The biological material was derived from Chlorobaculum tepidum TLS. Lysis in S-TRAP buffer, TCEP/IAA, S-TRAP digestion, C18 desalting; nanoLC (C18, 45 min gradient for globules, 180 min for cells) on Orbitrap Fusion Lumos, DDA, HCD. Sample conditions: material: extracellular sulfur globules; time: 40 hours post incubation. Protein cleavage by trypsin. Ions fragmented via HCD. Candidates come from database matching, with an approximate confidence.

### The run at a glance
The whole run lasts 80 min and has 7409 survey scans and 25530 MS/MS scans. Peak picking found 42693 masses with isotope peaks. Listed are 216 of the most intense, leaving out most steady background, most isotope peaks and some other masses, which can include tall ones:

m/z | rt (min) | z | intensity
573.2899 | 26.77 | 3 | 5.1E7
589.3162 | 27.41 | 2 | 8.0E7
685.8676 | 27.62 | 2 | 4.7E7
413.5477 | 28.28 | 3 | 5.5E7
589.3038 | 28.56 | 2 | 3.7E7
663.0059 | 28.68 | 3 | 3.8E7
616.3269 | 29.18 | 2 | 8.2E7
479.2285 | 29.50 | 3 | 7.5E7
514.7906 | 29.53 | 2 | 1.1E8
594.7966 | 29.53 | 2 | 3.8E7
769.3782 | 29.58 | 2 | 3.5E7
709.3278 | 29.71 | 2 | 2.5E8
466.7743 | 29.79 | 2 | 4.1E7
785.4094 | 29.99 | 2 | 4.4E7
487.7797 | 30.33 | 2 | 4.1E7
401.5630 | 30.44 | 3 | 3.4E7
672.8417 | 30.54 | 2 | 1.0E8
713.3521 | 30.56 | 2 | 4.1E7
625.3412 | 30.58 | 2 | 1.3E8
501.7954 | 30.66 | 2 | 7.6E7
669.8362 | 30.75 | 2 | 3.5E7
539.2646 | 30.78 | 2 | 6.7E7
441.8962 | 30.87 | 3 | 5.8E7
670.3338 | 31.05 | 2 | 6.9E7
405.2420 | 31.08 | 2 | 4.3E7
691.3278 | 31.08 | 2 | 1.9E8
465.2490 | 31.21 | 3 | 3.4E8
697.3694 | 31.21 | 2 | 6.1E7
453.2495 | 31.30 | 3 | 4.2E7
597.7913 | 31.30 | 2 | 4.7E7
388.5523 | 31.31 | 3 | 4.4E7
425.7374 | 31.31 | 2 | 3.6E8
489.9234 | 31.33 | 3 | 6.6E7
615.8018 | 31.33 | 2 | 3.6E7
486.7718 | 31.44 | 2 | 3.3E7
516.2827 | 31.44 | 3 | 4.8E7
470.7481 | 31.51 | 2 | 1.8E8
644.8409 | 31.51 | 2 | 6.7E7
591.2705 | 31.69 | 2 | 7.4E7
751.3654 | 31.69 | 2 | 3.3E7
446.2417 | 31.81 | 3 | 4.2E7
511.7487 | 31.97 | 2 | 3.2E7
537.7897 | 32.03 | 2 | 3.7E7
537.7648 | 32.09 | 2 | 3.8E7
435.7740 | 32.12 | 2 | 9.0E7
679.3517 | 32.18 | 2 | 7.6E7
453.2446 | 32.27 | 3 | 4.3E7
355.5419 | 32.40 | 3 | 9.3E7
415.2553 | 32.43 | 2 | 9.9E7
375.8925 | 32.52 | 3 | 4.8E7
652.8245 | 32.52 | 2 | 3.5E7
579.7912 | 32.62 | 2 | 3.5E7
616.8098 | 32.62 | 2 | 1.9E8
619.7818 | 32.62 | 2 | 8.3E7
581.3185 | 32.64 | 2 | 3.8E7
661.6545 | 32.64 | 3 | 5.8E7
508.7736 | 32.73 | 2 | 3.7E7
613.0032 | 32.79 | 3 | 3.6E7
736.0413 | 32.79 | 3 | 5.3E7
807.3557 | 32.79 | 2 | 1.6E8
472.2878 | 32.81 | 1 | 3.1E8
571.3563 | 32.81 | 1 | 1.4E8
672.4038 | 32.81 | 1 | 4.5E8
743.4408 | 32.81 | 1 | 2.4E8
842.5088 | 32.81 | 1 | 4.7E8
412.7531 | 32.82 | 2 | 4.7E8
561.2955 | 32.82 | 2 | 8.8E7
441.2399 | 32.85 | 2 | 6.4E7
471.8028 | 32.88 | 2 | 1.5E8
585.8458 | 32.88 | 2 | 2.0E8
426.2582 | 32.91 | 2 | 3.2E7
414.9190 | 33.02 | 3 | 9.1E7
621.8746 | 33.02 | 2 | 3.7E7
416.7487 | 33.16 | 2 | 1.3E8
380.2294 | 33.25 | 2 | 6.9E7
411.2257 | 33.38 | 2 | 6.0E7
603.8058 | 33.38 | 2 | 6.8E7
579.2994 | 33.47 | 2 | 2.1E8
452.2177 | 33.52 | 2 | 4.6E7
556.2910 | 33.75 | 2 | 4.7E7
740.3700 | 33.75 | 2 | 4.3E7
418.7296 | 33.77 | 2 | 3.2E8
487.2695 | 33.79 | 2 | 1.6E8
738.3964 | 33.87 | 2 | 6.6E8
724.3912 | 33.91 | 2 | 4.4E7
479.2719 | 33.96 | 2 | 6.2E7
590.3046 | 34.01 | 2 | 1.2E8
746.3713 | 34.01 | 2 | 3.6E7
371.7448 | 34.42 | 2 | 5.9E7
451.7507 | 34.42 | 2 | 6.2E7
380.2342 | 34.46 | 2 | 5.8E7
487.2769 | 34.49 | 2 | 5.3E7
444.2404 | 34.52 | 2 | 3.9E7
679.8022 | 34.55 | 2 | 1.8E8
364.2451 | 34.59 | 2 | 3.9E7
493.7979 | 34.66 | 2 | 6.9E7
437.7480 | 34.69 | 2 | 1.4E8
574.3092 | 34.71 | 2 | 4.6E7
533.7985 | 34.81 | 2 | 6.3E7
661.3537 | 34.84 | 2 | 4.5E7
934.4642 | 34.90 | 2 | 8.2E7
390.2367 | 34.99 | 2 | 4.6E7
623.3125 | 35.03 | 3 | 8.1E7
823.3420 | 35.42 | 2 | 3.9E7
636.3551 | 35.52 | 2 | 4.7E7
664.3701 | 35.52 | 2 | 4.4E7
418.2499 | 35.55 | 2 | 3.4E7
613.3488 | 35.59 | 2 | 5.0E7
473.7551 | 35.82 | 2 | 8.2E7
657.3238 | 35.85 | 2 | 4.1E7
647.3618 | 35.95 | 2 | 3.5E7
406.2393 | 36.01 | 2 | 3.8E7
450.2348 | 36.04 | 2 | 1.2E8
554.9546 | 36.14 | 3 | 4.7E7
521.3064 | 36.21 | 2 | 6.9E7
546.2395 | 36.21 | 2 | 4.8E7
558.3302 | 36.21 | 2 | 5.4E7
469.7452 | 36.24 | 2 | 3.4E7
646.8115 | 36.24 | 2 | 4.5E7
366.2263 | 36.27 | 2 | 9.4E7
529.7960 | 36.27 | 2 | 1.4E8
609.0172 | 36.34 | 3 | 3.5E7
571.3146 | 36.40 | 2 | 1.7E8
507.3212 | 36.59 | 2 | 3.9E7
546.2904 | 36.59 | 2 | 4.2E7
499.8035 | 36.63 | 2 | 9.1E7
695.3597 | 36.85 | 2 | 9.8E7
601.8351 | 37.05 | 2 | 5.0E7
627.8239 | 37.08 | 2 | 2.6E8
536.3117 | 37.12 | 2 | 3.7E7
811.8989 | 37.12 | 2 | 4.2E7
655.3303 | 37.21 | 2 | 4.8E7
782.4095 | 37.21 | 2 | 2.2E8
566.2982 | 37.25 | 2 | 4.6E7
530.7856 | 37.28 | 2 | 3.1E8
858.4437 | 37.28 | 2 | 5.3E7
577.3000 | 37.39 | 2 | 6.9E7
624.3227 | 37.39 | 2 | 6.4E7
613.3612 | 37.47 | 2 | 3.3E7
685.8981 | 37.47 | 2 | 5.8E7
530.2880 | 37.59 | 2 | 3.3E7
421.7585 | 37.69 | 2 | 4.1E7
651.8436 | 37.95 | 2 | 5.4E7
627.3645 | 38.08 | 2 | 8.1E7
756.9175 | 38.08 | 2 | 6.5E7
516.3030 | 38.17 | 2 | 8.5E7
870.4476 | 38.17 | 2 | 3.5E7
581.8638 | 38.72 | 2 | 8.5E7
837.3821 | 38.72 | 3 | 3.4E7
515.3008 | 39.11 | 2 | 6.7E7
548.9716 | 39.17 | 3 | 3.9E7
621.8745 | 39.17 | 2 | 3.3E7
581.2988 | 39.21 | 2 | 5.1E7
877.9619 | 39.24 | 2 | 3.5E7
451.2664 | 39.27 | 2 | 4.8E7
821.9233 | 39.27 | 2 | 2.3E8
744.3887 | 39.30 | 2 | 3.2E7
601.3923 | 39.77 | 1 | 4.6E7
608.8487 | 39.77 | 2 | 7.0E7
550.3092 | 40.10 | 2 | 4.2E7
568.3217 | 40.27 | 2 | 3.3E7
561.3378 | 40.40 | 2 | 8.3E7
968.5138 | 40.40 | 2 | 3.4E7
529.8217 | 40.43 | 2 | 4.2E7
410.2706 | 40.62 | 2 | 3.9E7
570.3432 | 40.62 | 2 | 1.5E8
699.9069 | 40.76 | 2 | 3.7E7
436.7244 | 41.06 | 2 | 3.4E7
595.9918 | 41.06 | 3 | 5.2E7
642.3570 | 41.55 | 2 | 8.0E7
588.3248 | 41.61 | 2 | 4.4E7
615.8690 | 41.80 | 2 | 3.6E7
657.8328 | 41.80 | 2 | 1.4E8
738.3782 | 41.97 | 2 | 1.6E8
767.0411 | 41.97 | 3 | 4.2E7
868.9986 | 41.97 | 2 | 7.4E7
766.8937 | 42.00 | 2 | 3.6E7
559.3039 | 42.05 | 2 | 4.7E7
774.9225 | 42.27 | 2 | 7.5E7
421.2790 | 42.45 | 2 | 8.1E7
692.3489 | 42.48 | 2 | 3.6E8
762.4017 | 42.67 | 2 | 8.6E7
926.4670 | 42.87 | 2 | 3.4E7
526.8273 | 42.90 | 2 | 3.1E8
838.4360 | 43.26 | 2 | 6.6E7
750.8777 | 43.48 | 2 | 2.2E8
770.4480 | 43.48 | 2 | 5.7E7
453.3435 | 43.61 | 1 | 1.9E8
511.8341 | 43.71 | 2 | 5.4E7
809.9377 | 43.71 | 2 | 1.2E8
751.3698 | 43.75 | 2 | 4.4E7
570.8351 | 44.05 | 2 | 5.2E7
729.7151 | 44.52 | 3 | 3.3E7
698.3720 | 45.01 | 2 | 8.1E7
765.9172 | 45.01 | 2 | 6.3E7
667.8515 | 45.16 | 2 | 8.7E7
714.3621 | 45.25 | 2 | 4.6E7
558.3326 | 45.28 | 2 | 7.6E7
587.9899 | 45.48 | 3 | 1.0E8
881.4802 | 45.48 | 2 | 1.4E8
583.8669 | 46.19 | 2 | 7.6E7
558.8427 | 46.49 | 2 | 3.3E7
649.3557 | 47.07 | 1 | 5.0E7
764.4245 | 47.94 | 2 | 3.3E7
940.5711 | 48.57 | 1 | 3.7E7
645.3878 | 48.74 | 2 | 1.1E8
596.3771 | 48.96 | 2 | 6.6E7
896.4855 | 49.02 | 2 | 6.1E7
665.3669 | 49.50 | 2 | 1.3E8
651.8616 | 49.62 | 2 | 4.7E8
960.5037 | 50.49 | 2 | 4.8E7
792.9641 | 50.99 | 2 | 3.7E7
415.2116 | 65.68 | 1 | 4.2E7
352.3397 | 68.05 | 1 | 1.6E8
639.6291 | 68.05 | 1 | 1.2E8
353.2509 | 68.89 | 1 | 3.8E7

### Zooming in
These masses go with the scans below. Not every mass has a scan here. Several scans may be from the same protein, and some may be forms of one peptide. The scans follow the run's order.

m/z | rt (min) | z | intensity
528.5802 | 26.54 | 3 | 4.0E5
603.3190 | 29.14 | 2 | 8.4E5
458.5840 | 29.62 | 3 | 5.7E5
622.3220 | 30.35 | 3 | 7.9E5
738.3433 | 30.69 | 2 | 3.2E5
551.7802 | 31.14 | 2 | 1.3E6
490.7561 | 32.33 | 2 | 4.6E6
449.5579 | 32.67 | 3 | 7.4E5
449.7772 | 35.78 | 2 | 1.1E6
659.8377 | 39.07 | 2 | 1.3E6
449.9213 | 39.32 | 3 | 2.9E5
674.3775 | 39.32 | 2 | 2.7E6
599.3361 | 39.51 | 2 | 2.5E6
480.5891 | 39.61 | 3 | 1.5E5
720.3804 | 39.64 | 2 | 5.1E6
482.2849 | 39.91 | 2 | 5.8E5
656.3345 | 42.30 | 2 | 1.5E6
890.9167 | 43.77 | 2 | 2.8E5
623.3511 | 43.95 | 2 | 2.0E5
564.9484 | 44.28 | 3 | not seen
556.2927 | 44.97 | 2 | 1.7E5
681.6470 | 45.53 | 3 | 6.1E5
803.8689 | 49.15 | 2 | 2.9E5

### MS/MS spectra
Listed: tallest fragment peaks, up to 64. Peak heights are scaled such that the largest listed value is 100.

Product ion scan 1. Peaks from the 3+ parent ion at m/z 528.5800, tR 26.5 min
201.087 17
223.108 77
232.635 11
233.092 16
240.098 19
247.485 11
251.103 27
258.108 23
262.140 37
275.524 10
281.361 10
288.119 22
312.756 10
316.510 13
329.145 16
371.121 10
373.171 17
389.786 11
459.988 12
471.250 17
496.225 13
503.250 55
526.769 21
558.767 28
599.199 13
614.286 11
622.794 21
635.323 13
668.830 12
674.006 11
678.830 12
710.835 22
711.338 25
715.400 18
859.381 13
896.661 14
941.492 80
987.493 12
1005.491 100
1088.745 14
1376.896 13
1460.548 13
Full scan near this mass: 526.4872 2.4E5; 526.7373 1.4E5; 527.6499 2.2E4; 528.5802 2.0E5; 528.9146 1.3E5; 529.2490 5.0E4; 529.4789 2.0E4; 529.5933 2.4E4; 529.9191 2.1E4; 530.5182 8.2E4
Best hit: YSAEQPEM(ox)KLEDK, probable
From: Glycogen synthase (glgA, Q8KAY6)
Fragment assignments: int(AE) (201.087), a2 (223.108), b2-H2O (233.092), int(EQ-H2O) (240.098), b2 (251.103), int(EQ) (258.108), y2 (262.140), int(SAE) (288.119), int(AEQ) (329.145), y3-H2O (373.171), y8-CH4SO++ (471.250), y8++ (503.250), y9-NH3++ (558.767), y10-H2O++ (622.794), y12++ (710.835), y12++ isotope (711.338), y6-CH4SO (715.400), y8-CH4SO (941.492), y8 (1005.491)

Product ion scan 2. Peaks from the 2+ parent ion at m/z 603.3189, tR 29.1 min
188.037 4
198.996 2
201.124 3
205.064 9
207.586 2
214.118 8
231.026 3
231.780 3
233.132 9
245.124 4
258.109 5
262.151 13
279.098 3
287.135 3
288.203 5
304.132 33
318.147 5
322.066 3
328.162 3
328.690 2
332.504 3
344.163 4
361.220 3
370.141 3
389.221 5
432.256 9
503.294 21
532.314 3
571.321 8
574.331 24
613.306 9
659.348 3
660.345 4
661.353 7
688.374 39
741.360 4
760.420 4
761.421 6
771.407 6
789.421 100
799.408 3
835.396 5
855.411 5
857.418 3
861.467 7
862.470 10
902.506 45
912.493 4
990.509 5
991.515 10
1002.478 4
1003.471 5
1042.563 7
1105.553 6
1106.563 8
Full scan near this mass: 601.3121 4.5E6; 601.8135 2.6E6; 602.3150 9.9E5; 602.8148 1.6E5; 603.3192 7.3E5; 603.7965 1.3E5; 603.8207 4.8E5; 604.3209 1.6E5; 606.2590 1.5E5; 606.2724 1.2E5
Best hit: VGM(ox)ITNAAAVSR, secure
From: DUF1343 domain-containing protein (CT0970, Q8KDS5)
Fragment assignments: int(GM(ox)) (205.064), int(AAA) (214.118), y2-NH3 (245.124), y2 (262.151), int(TNA) (287.135), b3 (304.132), int(GM(ox)I) (318.147), int(NAAA) (328.162), y3 (361.220), y4 (432.256), y5 (503.294), p-CH4SO++ (571.321), y6 (574.331), y7 (688.374), y8-H2O (771.407), y8 (789.421), y9 (902.506), y11-CH4SO (1042.563), y11 (1106.563)

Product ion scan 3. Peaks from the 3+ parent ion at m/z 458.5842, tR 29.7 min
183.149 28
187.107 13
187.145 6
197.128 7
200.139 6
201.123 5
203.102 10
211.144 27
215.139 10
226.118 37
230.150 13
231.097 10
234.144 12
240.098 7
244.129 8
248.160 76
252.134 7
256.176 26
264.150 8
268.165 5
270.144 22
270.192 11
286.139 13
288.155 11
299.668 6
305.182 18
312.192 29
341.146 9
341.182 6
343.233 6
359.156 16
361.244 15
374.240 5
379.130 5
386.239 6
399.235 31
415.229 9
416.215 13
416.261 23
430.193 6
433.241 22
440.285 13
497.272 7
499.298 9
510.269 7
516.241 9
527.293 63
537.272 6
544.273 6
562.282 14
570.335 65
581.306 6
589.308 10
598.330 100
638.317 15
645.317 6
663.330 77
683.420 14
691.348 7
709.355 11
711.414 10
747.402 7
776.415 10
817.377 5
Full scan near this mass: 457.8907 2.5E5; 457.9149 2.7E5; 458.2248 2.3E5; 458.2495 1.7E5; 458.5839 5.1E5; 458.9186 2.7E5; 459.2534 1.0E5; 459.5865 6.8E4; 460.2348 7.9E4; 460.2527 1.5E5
Best hit: RLEQAITEQASK, secure
From: Acetylornithine aminotransferase (argD, P59316)
Fragment assignments: int(IT-CO) (187.145), int(IT-H2O) (197.128), int(TE-CO) (203.102), int(IT) (215.139), int(TE) (231.097), y2 (234.144), b4++ (264.150), b2 (270.192), y3-NH3 (288.155), b5++ (299.668), y3 (305.182), int(TEQ-H2O) (341.146), int(TEQ) (359.156), b3 (399.235), y4-H2O (415.229), y4-NH3 (416.215), int(TEQA) (430.193), y4 (433.241), a4 (499.298), b4-NH3 (510.269), b4 (527.293), y5-H2O (544.273), y5 (562.282), a5 (570.335), b5-NH3 (581.306), b5 (598.330), y6-H2O (645.317), y6 (663.330), a6 (683.420), b6 (711.414), y7 (776.415)

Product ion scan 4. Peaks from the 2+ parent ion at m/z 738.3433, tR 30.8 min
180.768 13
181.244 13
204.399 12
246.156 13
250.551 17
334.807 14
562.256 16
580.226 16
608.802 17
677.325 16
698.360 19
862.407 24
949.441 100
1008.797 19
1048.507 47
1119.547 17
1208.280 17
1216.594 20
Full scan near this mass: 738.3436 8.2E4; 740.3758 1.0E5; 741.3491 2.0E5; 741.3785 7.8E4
Best hit: DGSPAVSGQPM(diox)LER, outside chance
From: Isochorismate synthase MenF (menF, Q8KBE9), if the peptide is right
Fragment assignments: y11++ (608.802), y5 (677.325), y7 (862.407), y8 (949.441), y9 (1048.507), y10 (1119.547), y11 (1216.594)

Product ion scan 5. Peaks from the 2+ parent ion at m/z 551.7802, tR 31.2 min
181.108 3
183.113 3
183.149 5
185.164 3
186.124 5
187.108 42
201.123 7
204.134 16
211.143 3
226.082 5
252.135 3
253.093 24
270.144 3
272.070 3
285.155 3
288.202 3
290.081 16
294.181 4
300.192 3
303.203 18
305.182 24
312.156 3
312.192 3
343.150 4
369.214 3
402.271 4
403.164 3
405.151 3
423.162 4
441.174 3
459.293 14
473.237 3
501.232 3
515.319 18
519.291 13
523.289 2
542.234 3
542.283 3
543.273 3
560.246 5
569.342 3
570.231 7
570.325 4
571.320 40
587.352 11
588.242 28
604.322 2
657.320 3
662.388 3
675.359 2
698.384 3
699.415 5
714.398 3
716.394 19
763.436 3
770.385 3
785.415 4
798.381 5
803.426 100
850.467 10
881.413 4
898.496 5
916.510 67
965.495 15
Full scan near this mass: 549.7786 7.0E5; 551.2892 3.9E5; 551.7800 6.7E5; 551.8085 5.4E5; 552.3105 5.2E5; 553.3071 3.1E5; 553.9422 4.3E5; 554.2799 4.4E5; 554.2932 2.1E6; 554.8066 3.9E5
Best hit: HDSTFPITGK, secure
From: Light-independent protochlorophyllide reductase iron-sulfur ATP-binding protein (bchL, Q9F714)
Fragment assignments: y2-H2O (186.124), y2-NH3 (187.108), y2 (204.134), b2 (253.093), int(PIT-H2O) (294.181), y3 (305.182), int(PIT) (312.192), b6++ (343.150), int(PITG) (369.214), b4-H2O (423.162), b4 (441.174), y5 (515.319), p-NH3++ (543.273), a5 (560.246), b5-H2O (570.231), b5 (588.242), y6 (662.388), y7 (763.436), a7 (770.385), b7 (798.381), y8 (850.467), b8-H2O (881.413), y9 (965.495)
Further peaks fit a co-eluting peptide: SVISEQGVGVK/2 at m/z 551.81, with b3 (300.192), y3 (303.203), y4 (402.271), y5 (459.293), y6 (587.352), y7 (716.394), y8 (803.426), y9 (916.510)

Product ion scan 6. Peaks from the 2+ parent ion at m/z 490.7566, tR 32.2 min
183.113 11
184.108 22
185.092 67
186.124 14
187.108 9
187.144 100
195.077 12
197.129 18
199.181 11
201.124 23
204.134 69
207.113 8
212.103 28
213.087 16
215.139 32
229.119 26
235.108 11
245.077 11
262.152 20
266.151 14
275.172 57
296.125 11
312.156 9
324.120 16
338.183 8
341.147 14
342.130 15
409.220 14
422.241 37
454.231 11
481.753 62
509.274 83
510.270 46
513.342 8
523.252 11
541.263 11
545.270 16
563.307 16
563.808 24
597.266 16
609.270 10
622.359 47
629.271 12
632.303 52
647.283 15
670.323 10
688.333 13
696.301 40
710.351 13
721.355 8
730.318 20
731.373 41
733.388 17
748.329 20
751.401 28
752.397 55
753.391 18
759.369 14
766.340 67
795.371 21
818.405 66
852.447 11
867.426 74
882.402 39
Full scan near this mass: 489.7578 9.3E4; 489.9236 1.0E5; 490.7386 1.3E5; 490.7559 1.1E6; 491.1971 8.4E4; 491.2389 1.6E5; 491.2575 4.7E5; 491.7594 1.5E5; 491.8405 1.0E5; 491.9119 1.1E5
Best hit: QTELSFAGK, secure
From: Isochorismate synthase MenF (menF, Q8KBE9)
Fragment assignments: y2-H2O (186.124), y2-NH3 (187.108), y2 (204.134), b2-H2O (212.103), b2-NH3 (213.087), y3 (275.172), b3-H2O (341.147), b3-NH3 (342.130), y4 (422.241), b4-H2O (454.231), p-H2O++ (481.753), y5 (509.274), b5-H2O (541.263), y6 (622.359), b6-H2O (688.333), y7-H2O (733.388), y7 (751.401), b7-H2O (759.369), y8 (852.447)

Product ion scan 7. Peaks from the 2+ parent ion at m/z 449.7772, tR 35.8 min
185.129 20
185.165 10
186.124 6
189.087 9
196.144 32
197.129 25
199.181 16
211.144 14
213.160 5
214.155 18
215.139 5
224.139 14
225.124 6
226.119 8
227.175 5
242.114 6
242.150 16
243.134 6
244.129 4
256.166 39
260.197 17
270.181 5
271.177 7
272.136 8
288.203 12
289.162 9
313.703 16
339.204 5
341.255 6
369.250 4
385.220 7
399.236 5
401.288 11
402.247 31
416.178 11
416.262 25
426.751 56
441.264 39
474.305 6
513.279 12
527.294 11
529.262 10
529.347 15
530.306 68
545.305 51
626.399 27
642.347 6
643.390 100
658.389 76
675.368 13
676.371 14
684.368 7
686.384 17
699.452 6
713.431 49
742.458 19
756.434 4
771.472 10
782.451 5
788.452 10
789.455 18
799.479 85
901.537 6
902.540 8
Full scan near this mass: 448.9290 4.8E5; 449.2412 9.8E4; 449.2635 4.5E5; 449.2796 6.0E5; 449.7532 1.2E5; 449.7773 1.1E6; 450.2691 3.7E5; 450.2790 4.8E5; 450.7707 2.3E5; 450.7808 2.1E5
Best hit: VGVLQLNR, secure
From: Isochorismate synthase MenF (menF, Q8KBE9)
Fragment assignments: b3 (256.166), int(GVL) (270.181), y2-NH3 (272.136), y2 (289.162), a4 (341.255), b4 (369.250), y3-NH3 (385.220), y3 (402.247), p-NH3++ (441.264), y4-NH3 (513.279), y4 (530.306), y5 (643.390), y6 (742.458), y7-NH3 (782.451), y7 (799.479)
Further peaks fit a co-eluting peptide: QLLEQLR/2 at m/z 450.27, with b2 (242.150), y2 (288.203), y3 (416.262), y4 (545.305), y5 (658.389), y6 (771.472)

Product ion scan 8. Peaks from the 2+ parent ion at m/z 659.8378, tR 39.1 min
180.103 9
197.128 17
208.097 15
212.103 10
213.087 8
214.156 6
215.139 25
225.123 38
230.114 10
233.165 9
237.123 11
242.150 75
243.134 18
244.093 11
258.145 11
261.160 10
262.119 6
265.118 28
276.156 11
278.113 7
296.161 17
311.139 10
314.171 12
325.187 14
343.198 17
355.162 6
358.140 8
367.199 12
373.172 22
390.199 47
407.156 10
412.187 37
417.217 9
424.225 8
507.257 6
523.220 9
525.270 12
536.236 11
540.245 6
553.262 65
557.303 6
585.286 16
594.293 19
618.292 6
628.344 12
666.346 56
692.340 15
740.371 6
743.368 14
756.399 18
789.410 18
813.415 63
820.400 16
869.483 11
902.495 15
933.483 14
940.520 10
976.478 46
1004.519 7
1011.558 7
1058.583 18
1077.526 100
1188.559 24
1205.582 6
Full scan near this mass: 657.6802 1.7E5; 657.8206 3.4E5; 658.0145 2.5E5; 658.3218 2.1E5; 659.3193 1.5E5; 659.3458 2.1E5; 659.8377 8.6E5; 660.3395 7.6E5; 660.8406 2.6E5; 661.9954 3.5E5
Best hit: IQTYFLYNEK, secure
From: Glycogen synthase (glgA, Q8KAY6)
Fragment assignments: int(QT-H2O) (212.103), a2 (214.156), b2-NH3 (225.123), int(QT) (230.114), int(FL-CO) (233.165), int(TY-CO) (237.123), b2 (242.150), int(NE) (244.093), y2-H2O (258.145), int(FL) (261.160), int(TY) (265.118), y2 (276.156), int(YN) (278.113), int(YF) (311.139), b3-H2O (325.187), b3 (343.198), y3-NH3 (373.172), y3 (390.199), int(YNE) (407.156), int(TYF) (412.187), int(YFL) (424.225), int(TYFL) (525.270), y4-NH3 (536.236), int(QTYF) (540.245), y4 (553.262), y9-H2O++ (594.293), y5 (666.346), y6 (813.415), y7 (976.478), y8 (1077.526), y9-NH3 (1188.559), y9 (1205.582)

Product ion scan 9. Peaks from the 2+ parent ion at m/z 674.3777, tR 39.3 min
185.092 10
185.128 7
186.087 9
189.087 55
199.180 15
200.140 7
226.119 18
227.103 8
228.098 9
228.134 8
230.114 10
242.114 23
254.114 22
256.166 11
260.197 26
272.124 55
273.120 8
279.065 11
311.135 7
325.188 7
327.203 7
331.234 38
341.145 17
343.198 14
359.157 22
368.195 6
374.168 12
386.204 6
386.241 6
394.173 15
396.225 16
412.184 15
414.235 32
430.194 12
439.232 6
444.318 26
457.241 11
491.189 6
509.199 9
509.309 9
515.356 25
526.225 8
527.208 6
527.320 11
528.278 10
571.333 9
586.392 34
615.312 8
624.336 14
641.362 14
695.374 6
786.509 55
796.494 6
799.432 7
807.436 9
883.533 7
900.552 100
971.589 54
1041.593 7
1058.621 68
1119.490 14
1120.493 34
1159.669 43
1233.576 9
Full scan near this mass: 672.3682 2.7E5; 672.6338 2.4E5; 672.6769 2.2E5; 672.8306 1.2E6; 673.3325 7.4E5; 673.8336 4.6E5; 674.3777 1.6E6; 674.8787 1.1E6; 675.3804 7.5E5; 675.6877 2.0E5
Best hit: STTSANISAALALK, secure
From: Light-independent protochlorophyllide reductase iron-sulfur ATP-binding protein (bchL, Q9F714)
Fragment assignments: int(AL) (185.128), int(AN) (186.087), b2 (189.087), int(NI-CO) (200.140), int(NI) (228.134), int(SAA) (230.114), int(AAL) (256.166), y2 (260.197), b3-H2O (272.124), int(SAN) (273.120), int(AALA) (327.203), y3 (331.234), int(ISAA) (343.198), b4-H2O (359.157), int(TSAN) (374.168), int(SANI) (386.204), b5-H2O (430.194), y4 (444.318), y5 (515.356), y12-H2O++ (571.333), y6 (586.392), y8 (786.509), y9-NH3 (883.533), y9 (900.552), y10 (971.589), y11-NH3 (1041.593), y11 (1058.621), y12 (1159.669)

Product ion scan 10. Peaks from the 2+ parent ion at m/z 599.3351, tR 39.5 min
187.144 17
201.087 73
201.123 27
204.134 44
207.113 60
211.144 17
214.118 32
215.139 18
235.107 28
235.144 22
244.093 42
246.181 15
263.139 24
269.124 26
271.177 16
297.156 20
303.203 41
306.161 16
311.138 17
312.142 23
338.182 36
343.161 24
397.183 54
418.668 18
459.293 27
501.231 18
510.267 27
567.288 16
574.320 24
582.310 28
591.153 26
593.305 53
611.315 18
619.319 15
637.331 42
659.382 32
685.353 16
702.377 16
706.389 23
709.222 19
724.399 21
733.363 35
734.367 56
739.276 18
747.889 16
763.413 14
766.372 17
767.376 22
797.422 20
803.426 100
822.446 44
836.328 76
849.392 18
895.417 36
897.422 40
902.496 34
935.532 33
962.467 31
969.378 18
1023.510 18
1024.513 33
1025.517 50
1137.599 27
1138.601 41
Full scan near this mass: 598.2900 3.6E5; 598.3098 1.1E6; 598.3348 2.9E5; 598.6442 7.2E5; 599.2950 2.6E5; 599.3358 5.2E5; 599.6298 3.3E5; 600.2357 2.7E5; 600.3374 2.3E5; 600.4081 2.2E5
Best hit: VYLYSGAGLVR, probable
From: Isochorismate synthase MenF (menF, Q8KBE9)
Fragment assignments: a2 (235.144), b2 (263.139), y7 (659.382), y8 (822.446), y9 (935.532)
Further peaks fit a co-eluting peptide: AEVNEILKEEGLEYR/3 at m/z 597.98, with b2 (201.087), y2 (338.182), y5 (637.331), y6 (766.372), y7 (895.417), y8 (1023.510)

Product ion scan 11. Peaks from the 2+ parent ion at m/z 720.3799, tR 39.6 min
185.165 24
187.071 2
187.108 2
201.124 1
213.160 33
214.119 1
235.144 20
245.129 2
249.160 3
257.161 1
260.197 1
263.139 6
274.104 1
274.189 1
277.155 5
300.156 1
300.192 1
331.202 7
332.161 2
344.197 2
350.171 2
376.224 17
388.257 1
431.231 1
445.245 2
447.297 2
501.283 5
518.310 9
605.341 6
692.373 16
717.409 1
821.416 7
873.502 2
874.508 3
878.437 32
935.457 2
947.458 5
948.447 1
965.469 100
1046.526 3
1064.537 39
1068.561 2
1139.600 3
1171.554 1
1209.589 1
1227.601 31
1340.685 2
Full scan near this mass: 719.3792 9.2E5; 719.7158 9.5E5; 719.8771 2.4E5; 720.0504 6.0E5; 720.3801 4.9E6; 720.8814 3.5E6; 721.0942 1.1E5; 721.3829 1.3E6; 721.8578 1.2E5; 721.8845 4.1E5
Best hit: VLYVSGESSPFVR, secure
From: Glycogen synthase (glgA, Q8KAY6)
Fragment assignments: a2 (185.165), int(GE) (187.071), int(VS) (187.108), b2 (213.160), int(YV-CO) (235.144), int(PF) (245.129), int(LY-CO) (249.160), y2-NH3 (257.161), int(YV) (263.139), int(SGE) (274.104), y2 (274.189), int(LY) (277.155), int(SPF) (332.161), int(PFV) (344.197), int(YVS) (350.171), b3 (376.224), int(SPFV) (431.231), y4-NH3 (501.283), y4 (518.310), y5 (605.341), y6 (692.373), y7 (821.416), y8 (878.437), y9-H2O (947.458), y9-NH3 (948.447), y9 (965.469), y10-H2O (1046.526), y10 (1064.537), y11-H2O (1209.589), y11 (1227.601), y12 (1340.685)

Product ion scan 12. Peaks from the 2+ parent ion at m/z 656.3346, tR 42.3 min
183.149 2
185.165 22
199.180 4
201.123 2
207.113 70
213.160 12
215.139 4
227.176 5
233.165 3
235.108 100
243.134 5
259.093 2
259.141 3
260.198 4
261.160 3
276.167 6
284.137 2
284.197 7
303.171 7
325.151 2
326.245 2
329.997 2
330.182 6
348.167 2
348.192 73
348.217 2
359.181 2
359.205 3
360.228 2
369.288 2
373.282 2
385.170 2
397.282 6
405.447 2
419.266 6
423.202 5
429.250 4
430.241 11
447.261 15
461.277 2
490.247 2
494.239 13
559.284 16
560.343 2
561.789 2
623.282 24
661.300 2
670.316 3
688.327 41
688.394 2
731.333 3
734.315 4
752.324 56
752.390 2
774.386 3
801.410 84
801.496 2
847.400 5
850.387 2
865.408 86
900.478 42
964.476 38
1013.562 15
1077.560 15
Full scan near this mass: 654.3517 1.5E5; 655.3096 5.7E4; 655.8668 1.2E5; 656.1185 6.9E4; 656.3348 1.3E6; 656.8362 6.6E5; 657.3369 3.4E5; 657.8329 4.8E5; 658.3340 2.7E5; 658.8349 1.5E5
Best hit: SFLVLEEAM(ox)TR, secure
From: Isochorismate synthase MenF (menF, Q8KBE9)
Fragment assignments: int(LV-CO) (185.165), a2 (207.113), int(LV) (213.160), int(LE-CO) (215.139), int(FL-CO) (233.165), b2 (235.108), int(LE) (243.134), int(EE) (259.093), y2-NH3 (259.141), int(FL) (261.160), y2 (276.167), int(LVL) (326.245), b3-H2O (330.182), b3 (348.192), y3-CH4SO (359.205), int(FLV) (360.228), a4 (419.266), y3 (423.202), b4-H2O (429.250), y4-CH4SO (430.241), b4 (447.261), y4 (494.239), y5-CH4SO (559.284), b5 (560.343), y5 (623.282), y6-CH4SO (688.327), y6-H2O (734.315), y6 (752.324), y7-CH4SO (801.410), y7-H2O (847.400), y7 (865.408), y8-CH4SO (900.478), y8 (964.476), y9-CH4SO (1013.562), y9 (1077.560)

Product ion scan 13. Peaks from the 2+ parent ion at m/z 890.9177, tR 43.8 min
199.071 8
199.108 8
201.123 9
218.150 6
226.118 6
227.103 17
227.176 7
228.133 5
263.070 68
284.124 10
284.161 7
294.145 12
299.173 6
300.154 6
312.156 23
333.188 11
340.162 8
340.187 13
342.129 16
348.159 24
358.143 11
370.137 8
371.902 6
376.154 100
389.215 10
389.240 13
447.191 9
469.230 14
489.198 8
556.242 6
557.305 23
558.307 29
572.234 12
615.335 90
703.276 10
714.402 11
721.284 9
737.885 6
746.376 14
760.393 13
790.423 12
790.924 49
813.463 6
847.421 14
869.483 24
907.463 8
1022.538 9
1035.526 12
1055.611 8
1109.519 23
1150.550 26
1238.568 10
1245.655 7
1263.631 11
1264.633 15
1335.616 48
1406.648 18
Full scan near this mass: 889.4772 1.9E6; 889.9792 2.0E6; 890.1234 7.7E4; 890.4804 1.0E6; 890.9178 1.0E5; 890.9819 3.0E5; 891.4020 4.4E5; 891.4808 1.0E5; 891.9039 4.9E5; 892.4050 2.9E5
Best hit: GGGTNMLDQFAEQVGTR, probable
From: Light-independent protochlorophyllide reductase iron-sulfur ATP-binding protein (bchL, Q9F714)
Fragment assignments: y3 (333.188), b5-NH3 (370.137), y7 (760.393), y8 (907.463), y9 (1035.526), y10 (1150.550), y11 (1263.631), y11 isotope (1264.633)
Further peaks fit a co-eluting peptide: M(ox)DIAPEDFTMPELEK/2 at m/z 891.40, with b2 (263.070), b3 (376.154), y3 (389.240), b4 (447.191), y5 (615.335), y6 (746.376), y7 (847.421), y9 (1109.519), y10 (1238.568), y11 (1335.616), y12 (1406.648)

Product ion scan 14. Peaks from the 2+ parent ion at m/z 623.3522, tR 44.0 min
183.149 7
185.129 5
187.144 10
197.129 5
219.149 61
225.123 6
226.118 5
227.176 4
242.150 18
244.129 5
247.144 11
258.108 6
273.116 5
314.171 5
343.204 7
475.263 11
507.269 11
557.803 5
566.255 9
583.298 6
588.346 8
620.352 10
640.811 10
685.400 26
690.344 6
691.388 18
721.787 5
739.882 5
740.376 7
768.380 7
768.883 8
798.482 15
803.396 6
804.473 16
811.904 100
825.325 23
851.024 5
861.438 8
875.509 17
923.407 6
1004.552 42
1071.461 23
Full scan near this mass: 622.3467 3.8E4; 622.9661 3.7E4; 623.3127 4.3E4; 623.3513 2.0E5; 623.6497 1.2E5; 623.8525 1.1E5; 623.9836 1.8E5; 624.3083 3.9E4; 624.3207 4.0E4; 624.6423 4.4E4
Best hit: LQEALALFANR, secure
From: Glycogen synthase (glgA, Q8KAY6)
Fragment assignments: b2-NH3 (225.123), b2 (242.150), int(EAL) (314.171), y4 (507.269), y10-H2O++ (557.803), y5 (620.352), y6 (691.388), y7 (804.473), y8 (875.509), y9 (1004.552)

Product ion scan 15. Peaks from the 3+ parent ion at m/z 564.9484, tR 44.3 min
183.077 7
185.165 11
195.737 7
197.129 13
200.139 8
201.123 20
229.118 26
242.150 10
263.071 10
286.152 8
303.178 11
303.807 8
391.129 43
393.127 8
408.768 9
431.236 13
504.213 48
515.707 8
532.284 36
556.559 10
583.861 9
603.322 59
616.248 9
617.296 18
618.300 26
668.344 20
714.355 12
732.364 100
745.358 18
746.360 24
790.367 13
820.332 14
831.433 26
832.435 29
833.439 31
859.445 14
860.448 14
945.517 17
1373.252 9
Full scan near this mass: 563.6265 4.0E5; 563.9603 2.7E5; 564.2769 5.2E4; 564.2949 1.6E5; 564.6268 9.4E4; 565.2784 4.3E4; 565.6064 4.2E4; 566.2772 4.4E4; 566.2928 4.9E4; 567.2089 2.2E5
Best hit: none found
Seems to contain ions of: M(ox)DQLIQLVEATQQR/3 at m/z 563.63, with b2 (263.071), y2 (303.178), b3 (391.129), y3 (431.236), b4 (504.213), y4 (532.284), y5 (603.322), b5 (617.296), y6 (732.364), b6 (745.358), y7 (831.433)

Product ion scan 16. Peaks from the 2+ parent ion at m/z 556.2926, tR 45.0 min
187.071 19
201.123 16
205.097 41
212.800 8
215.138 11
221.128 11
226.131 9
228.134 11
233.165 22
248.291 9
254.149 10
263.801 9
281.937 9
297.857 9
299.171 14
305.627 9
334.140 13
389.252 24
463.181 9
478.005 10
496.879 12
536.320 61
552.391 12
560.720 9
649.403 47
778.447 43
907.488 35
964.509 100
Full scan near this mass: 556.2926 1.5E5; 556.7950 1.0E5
Best hit: FGEELFTIR, secure
From: DNA replication and repair protein RecF (recF, Q8KA81)
Fragment assignments: int(GE) (187.071), b2 (205.097), int(TI) (215.138), b3 (334.140), y3 (389.252), b4 (463.181), y4 (536.320), y5 (649.403), y6 (778.447), y7 (907.488), y8 (964.509)

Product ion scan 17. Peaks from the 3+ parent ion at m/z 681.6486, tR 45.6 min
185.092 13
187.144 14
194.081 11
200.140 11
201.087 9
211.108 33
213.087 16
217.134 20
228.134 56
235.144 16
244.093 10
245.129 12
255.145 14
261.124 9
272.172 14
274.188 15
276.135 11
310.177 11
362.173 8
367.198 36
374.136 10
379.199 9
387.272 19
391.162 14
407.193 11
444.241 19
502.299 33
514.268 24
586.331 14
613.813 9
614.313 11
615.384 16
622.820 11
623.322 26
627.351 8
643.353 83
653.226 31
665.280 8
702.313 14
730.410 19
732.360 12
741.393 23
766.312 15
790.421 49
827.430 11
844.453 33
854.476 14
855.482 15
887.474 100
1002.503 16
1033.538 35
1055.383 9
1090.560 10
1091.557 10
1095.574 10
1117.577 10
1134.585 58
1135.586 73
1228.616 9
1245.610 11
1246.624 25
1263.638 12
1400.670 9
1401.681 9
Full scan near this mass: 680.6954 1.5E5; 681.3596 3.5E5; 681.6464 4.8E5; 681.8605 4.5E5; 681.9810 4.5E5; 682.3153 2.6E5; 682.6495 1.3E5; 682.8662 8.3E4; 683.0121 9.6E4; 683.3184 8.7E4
Best hit: TEM(ox)QM(ox)IFQDPFGSLNPR, secure
From: Peptide ABC transporter, ATP-binding protein (CT1645, Q8KBY7)
Fragment assignments: b2-H2O (213.087), y2-NH3 (255.145), y2 (272.172), int(FQD) (391.162), y8++ (444.241), y5 (586.331), y6 (643.353), b5 (653.226), b6-CH4SO (702.313), b6 (766.312), y7 (790.421), y8 (887.474), y9 (1002.503)

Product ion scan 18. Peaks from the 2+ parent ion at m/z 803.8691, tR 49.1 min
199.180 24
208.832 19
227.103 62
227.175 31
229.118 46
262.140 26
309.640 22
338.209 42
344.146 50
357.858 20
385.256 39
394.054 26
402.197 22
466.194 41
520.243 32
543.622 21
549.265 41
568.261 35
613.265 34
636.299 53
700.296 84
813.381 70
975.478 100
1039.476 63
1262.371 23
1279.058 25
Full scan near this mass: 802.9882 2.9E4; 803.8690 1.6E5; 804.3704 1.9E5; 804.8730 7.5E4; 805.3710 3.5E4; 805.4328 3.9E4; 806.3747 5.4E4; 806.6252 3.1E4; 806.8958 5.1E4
Best hit: (pyro)-QLLDDPELSFGM(ox)DK, secure
From: Glycogen synthase (glgA, Q8KAY6)
Fragment assignments: int(LL-CO) (199.180), int(PE) (227.103), int(LL) (227.175), int(LD) (229.118), y2 (262.140), b3 (338.209), int(LDD) (344.146), y4-CH4SO (402.197), y4 (466.194), y9++ (520.243), y5-CH4SO (549.265), b5 (568.261), y5 (613.265), y6-CH4SO (636.299), y6 (700.296), y7 (813.381), y9-CH4SO (975.478), y9 (1039.476)

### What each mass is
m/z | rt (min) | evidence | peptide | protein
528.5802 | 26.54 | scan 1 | YSAEQPEM(ox)KLEDK | glgA
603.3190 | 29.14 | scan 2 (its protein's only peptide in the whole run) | VGM(ox)ITNAAAVSR | DUF1343 domain-containing protein (Q8KDS5) (rests on one peptide)
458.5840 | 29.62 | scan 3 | RLEQAITEQASK | argD
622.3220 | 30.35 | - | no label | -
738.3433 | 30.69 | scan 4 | DGSPAVSGQPM(diox)LER (only a guess) | menF, if the peptide is right
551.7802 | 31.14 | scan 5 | HDSTFPITGK | bchL
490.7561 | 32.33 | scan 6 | QTELSFAGK | menF
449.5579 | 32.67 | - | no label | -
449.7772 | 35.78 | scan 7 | VGVLQLNR | menF
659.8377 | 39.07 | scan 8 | IQTYFLYNEK | glgA
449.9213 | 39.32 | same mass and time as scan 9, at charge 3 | STTSANISAALALK | bchL
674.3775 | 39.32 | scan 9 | STTSANISAALALK | bchL
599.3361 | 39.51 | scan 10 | VYLYSGAGLVR | menF
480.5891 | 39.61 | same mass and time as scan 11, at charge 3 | VLYVSGESSPFVR | glgA
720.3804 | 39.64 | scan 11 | VLYVSGESSPFVR | glgA
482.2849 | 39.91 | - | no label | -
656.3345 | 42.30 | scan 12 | SFLVLEEAM(ox)TR | menF
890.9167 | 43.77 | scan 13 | GGGTNMLDQFAEQVGTR | bchL
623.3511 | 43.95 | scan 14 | LQEALALFANR | glgA
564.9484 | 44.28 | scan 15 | no label | -
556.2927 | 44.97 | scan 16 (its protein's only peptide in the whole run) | FGEELFTIR | recF (rests on one peptide)
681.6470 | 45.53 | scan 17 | TEM(ox)QM(ox)IFQDPFGSLNPR | Peptide ABC transporter, ATP-binding protein (Q8KBY7)
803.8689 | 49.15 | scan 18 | (pyro)-QLLDDPELSFGM(ox)DK | glgA

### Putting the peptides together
- Scans 1, 8, 11, 14 and 18: 5 peptides of Glycogen synthase (glgA, Q8KAY6). These scans cover residues 8-20, 91-100, 234-247, 280-292 and 445-455 of its 488 residues.
- Scans 5, 9 and 13: 3 peptides of Light-independent protochlorophyllide reductase iron-sulfur ATP-binding protein (bchL, Q9F714). These scans cover residues 16-29, 42-51 and 189-205 of its 276 residues.
- Scans 6, 7, 10 and 12: 4 peptides of Isochorismate synthase MenF (menF, Q8KBE9). These scans cover residues 116-126, 249-257, 362-369 and 452-462 of its 488 residues. Scan 4 may belong here too.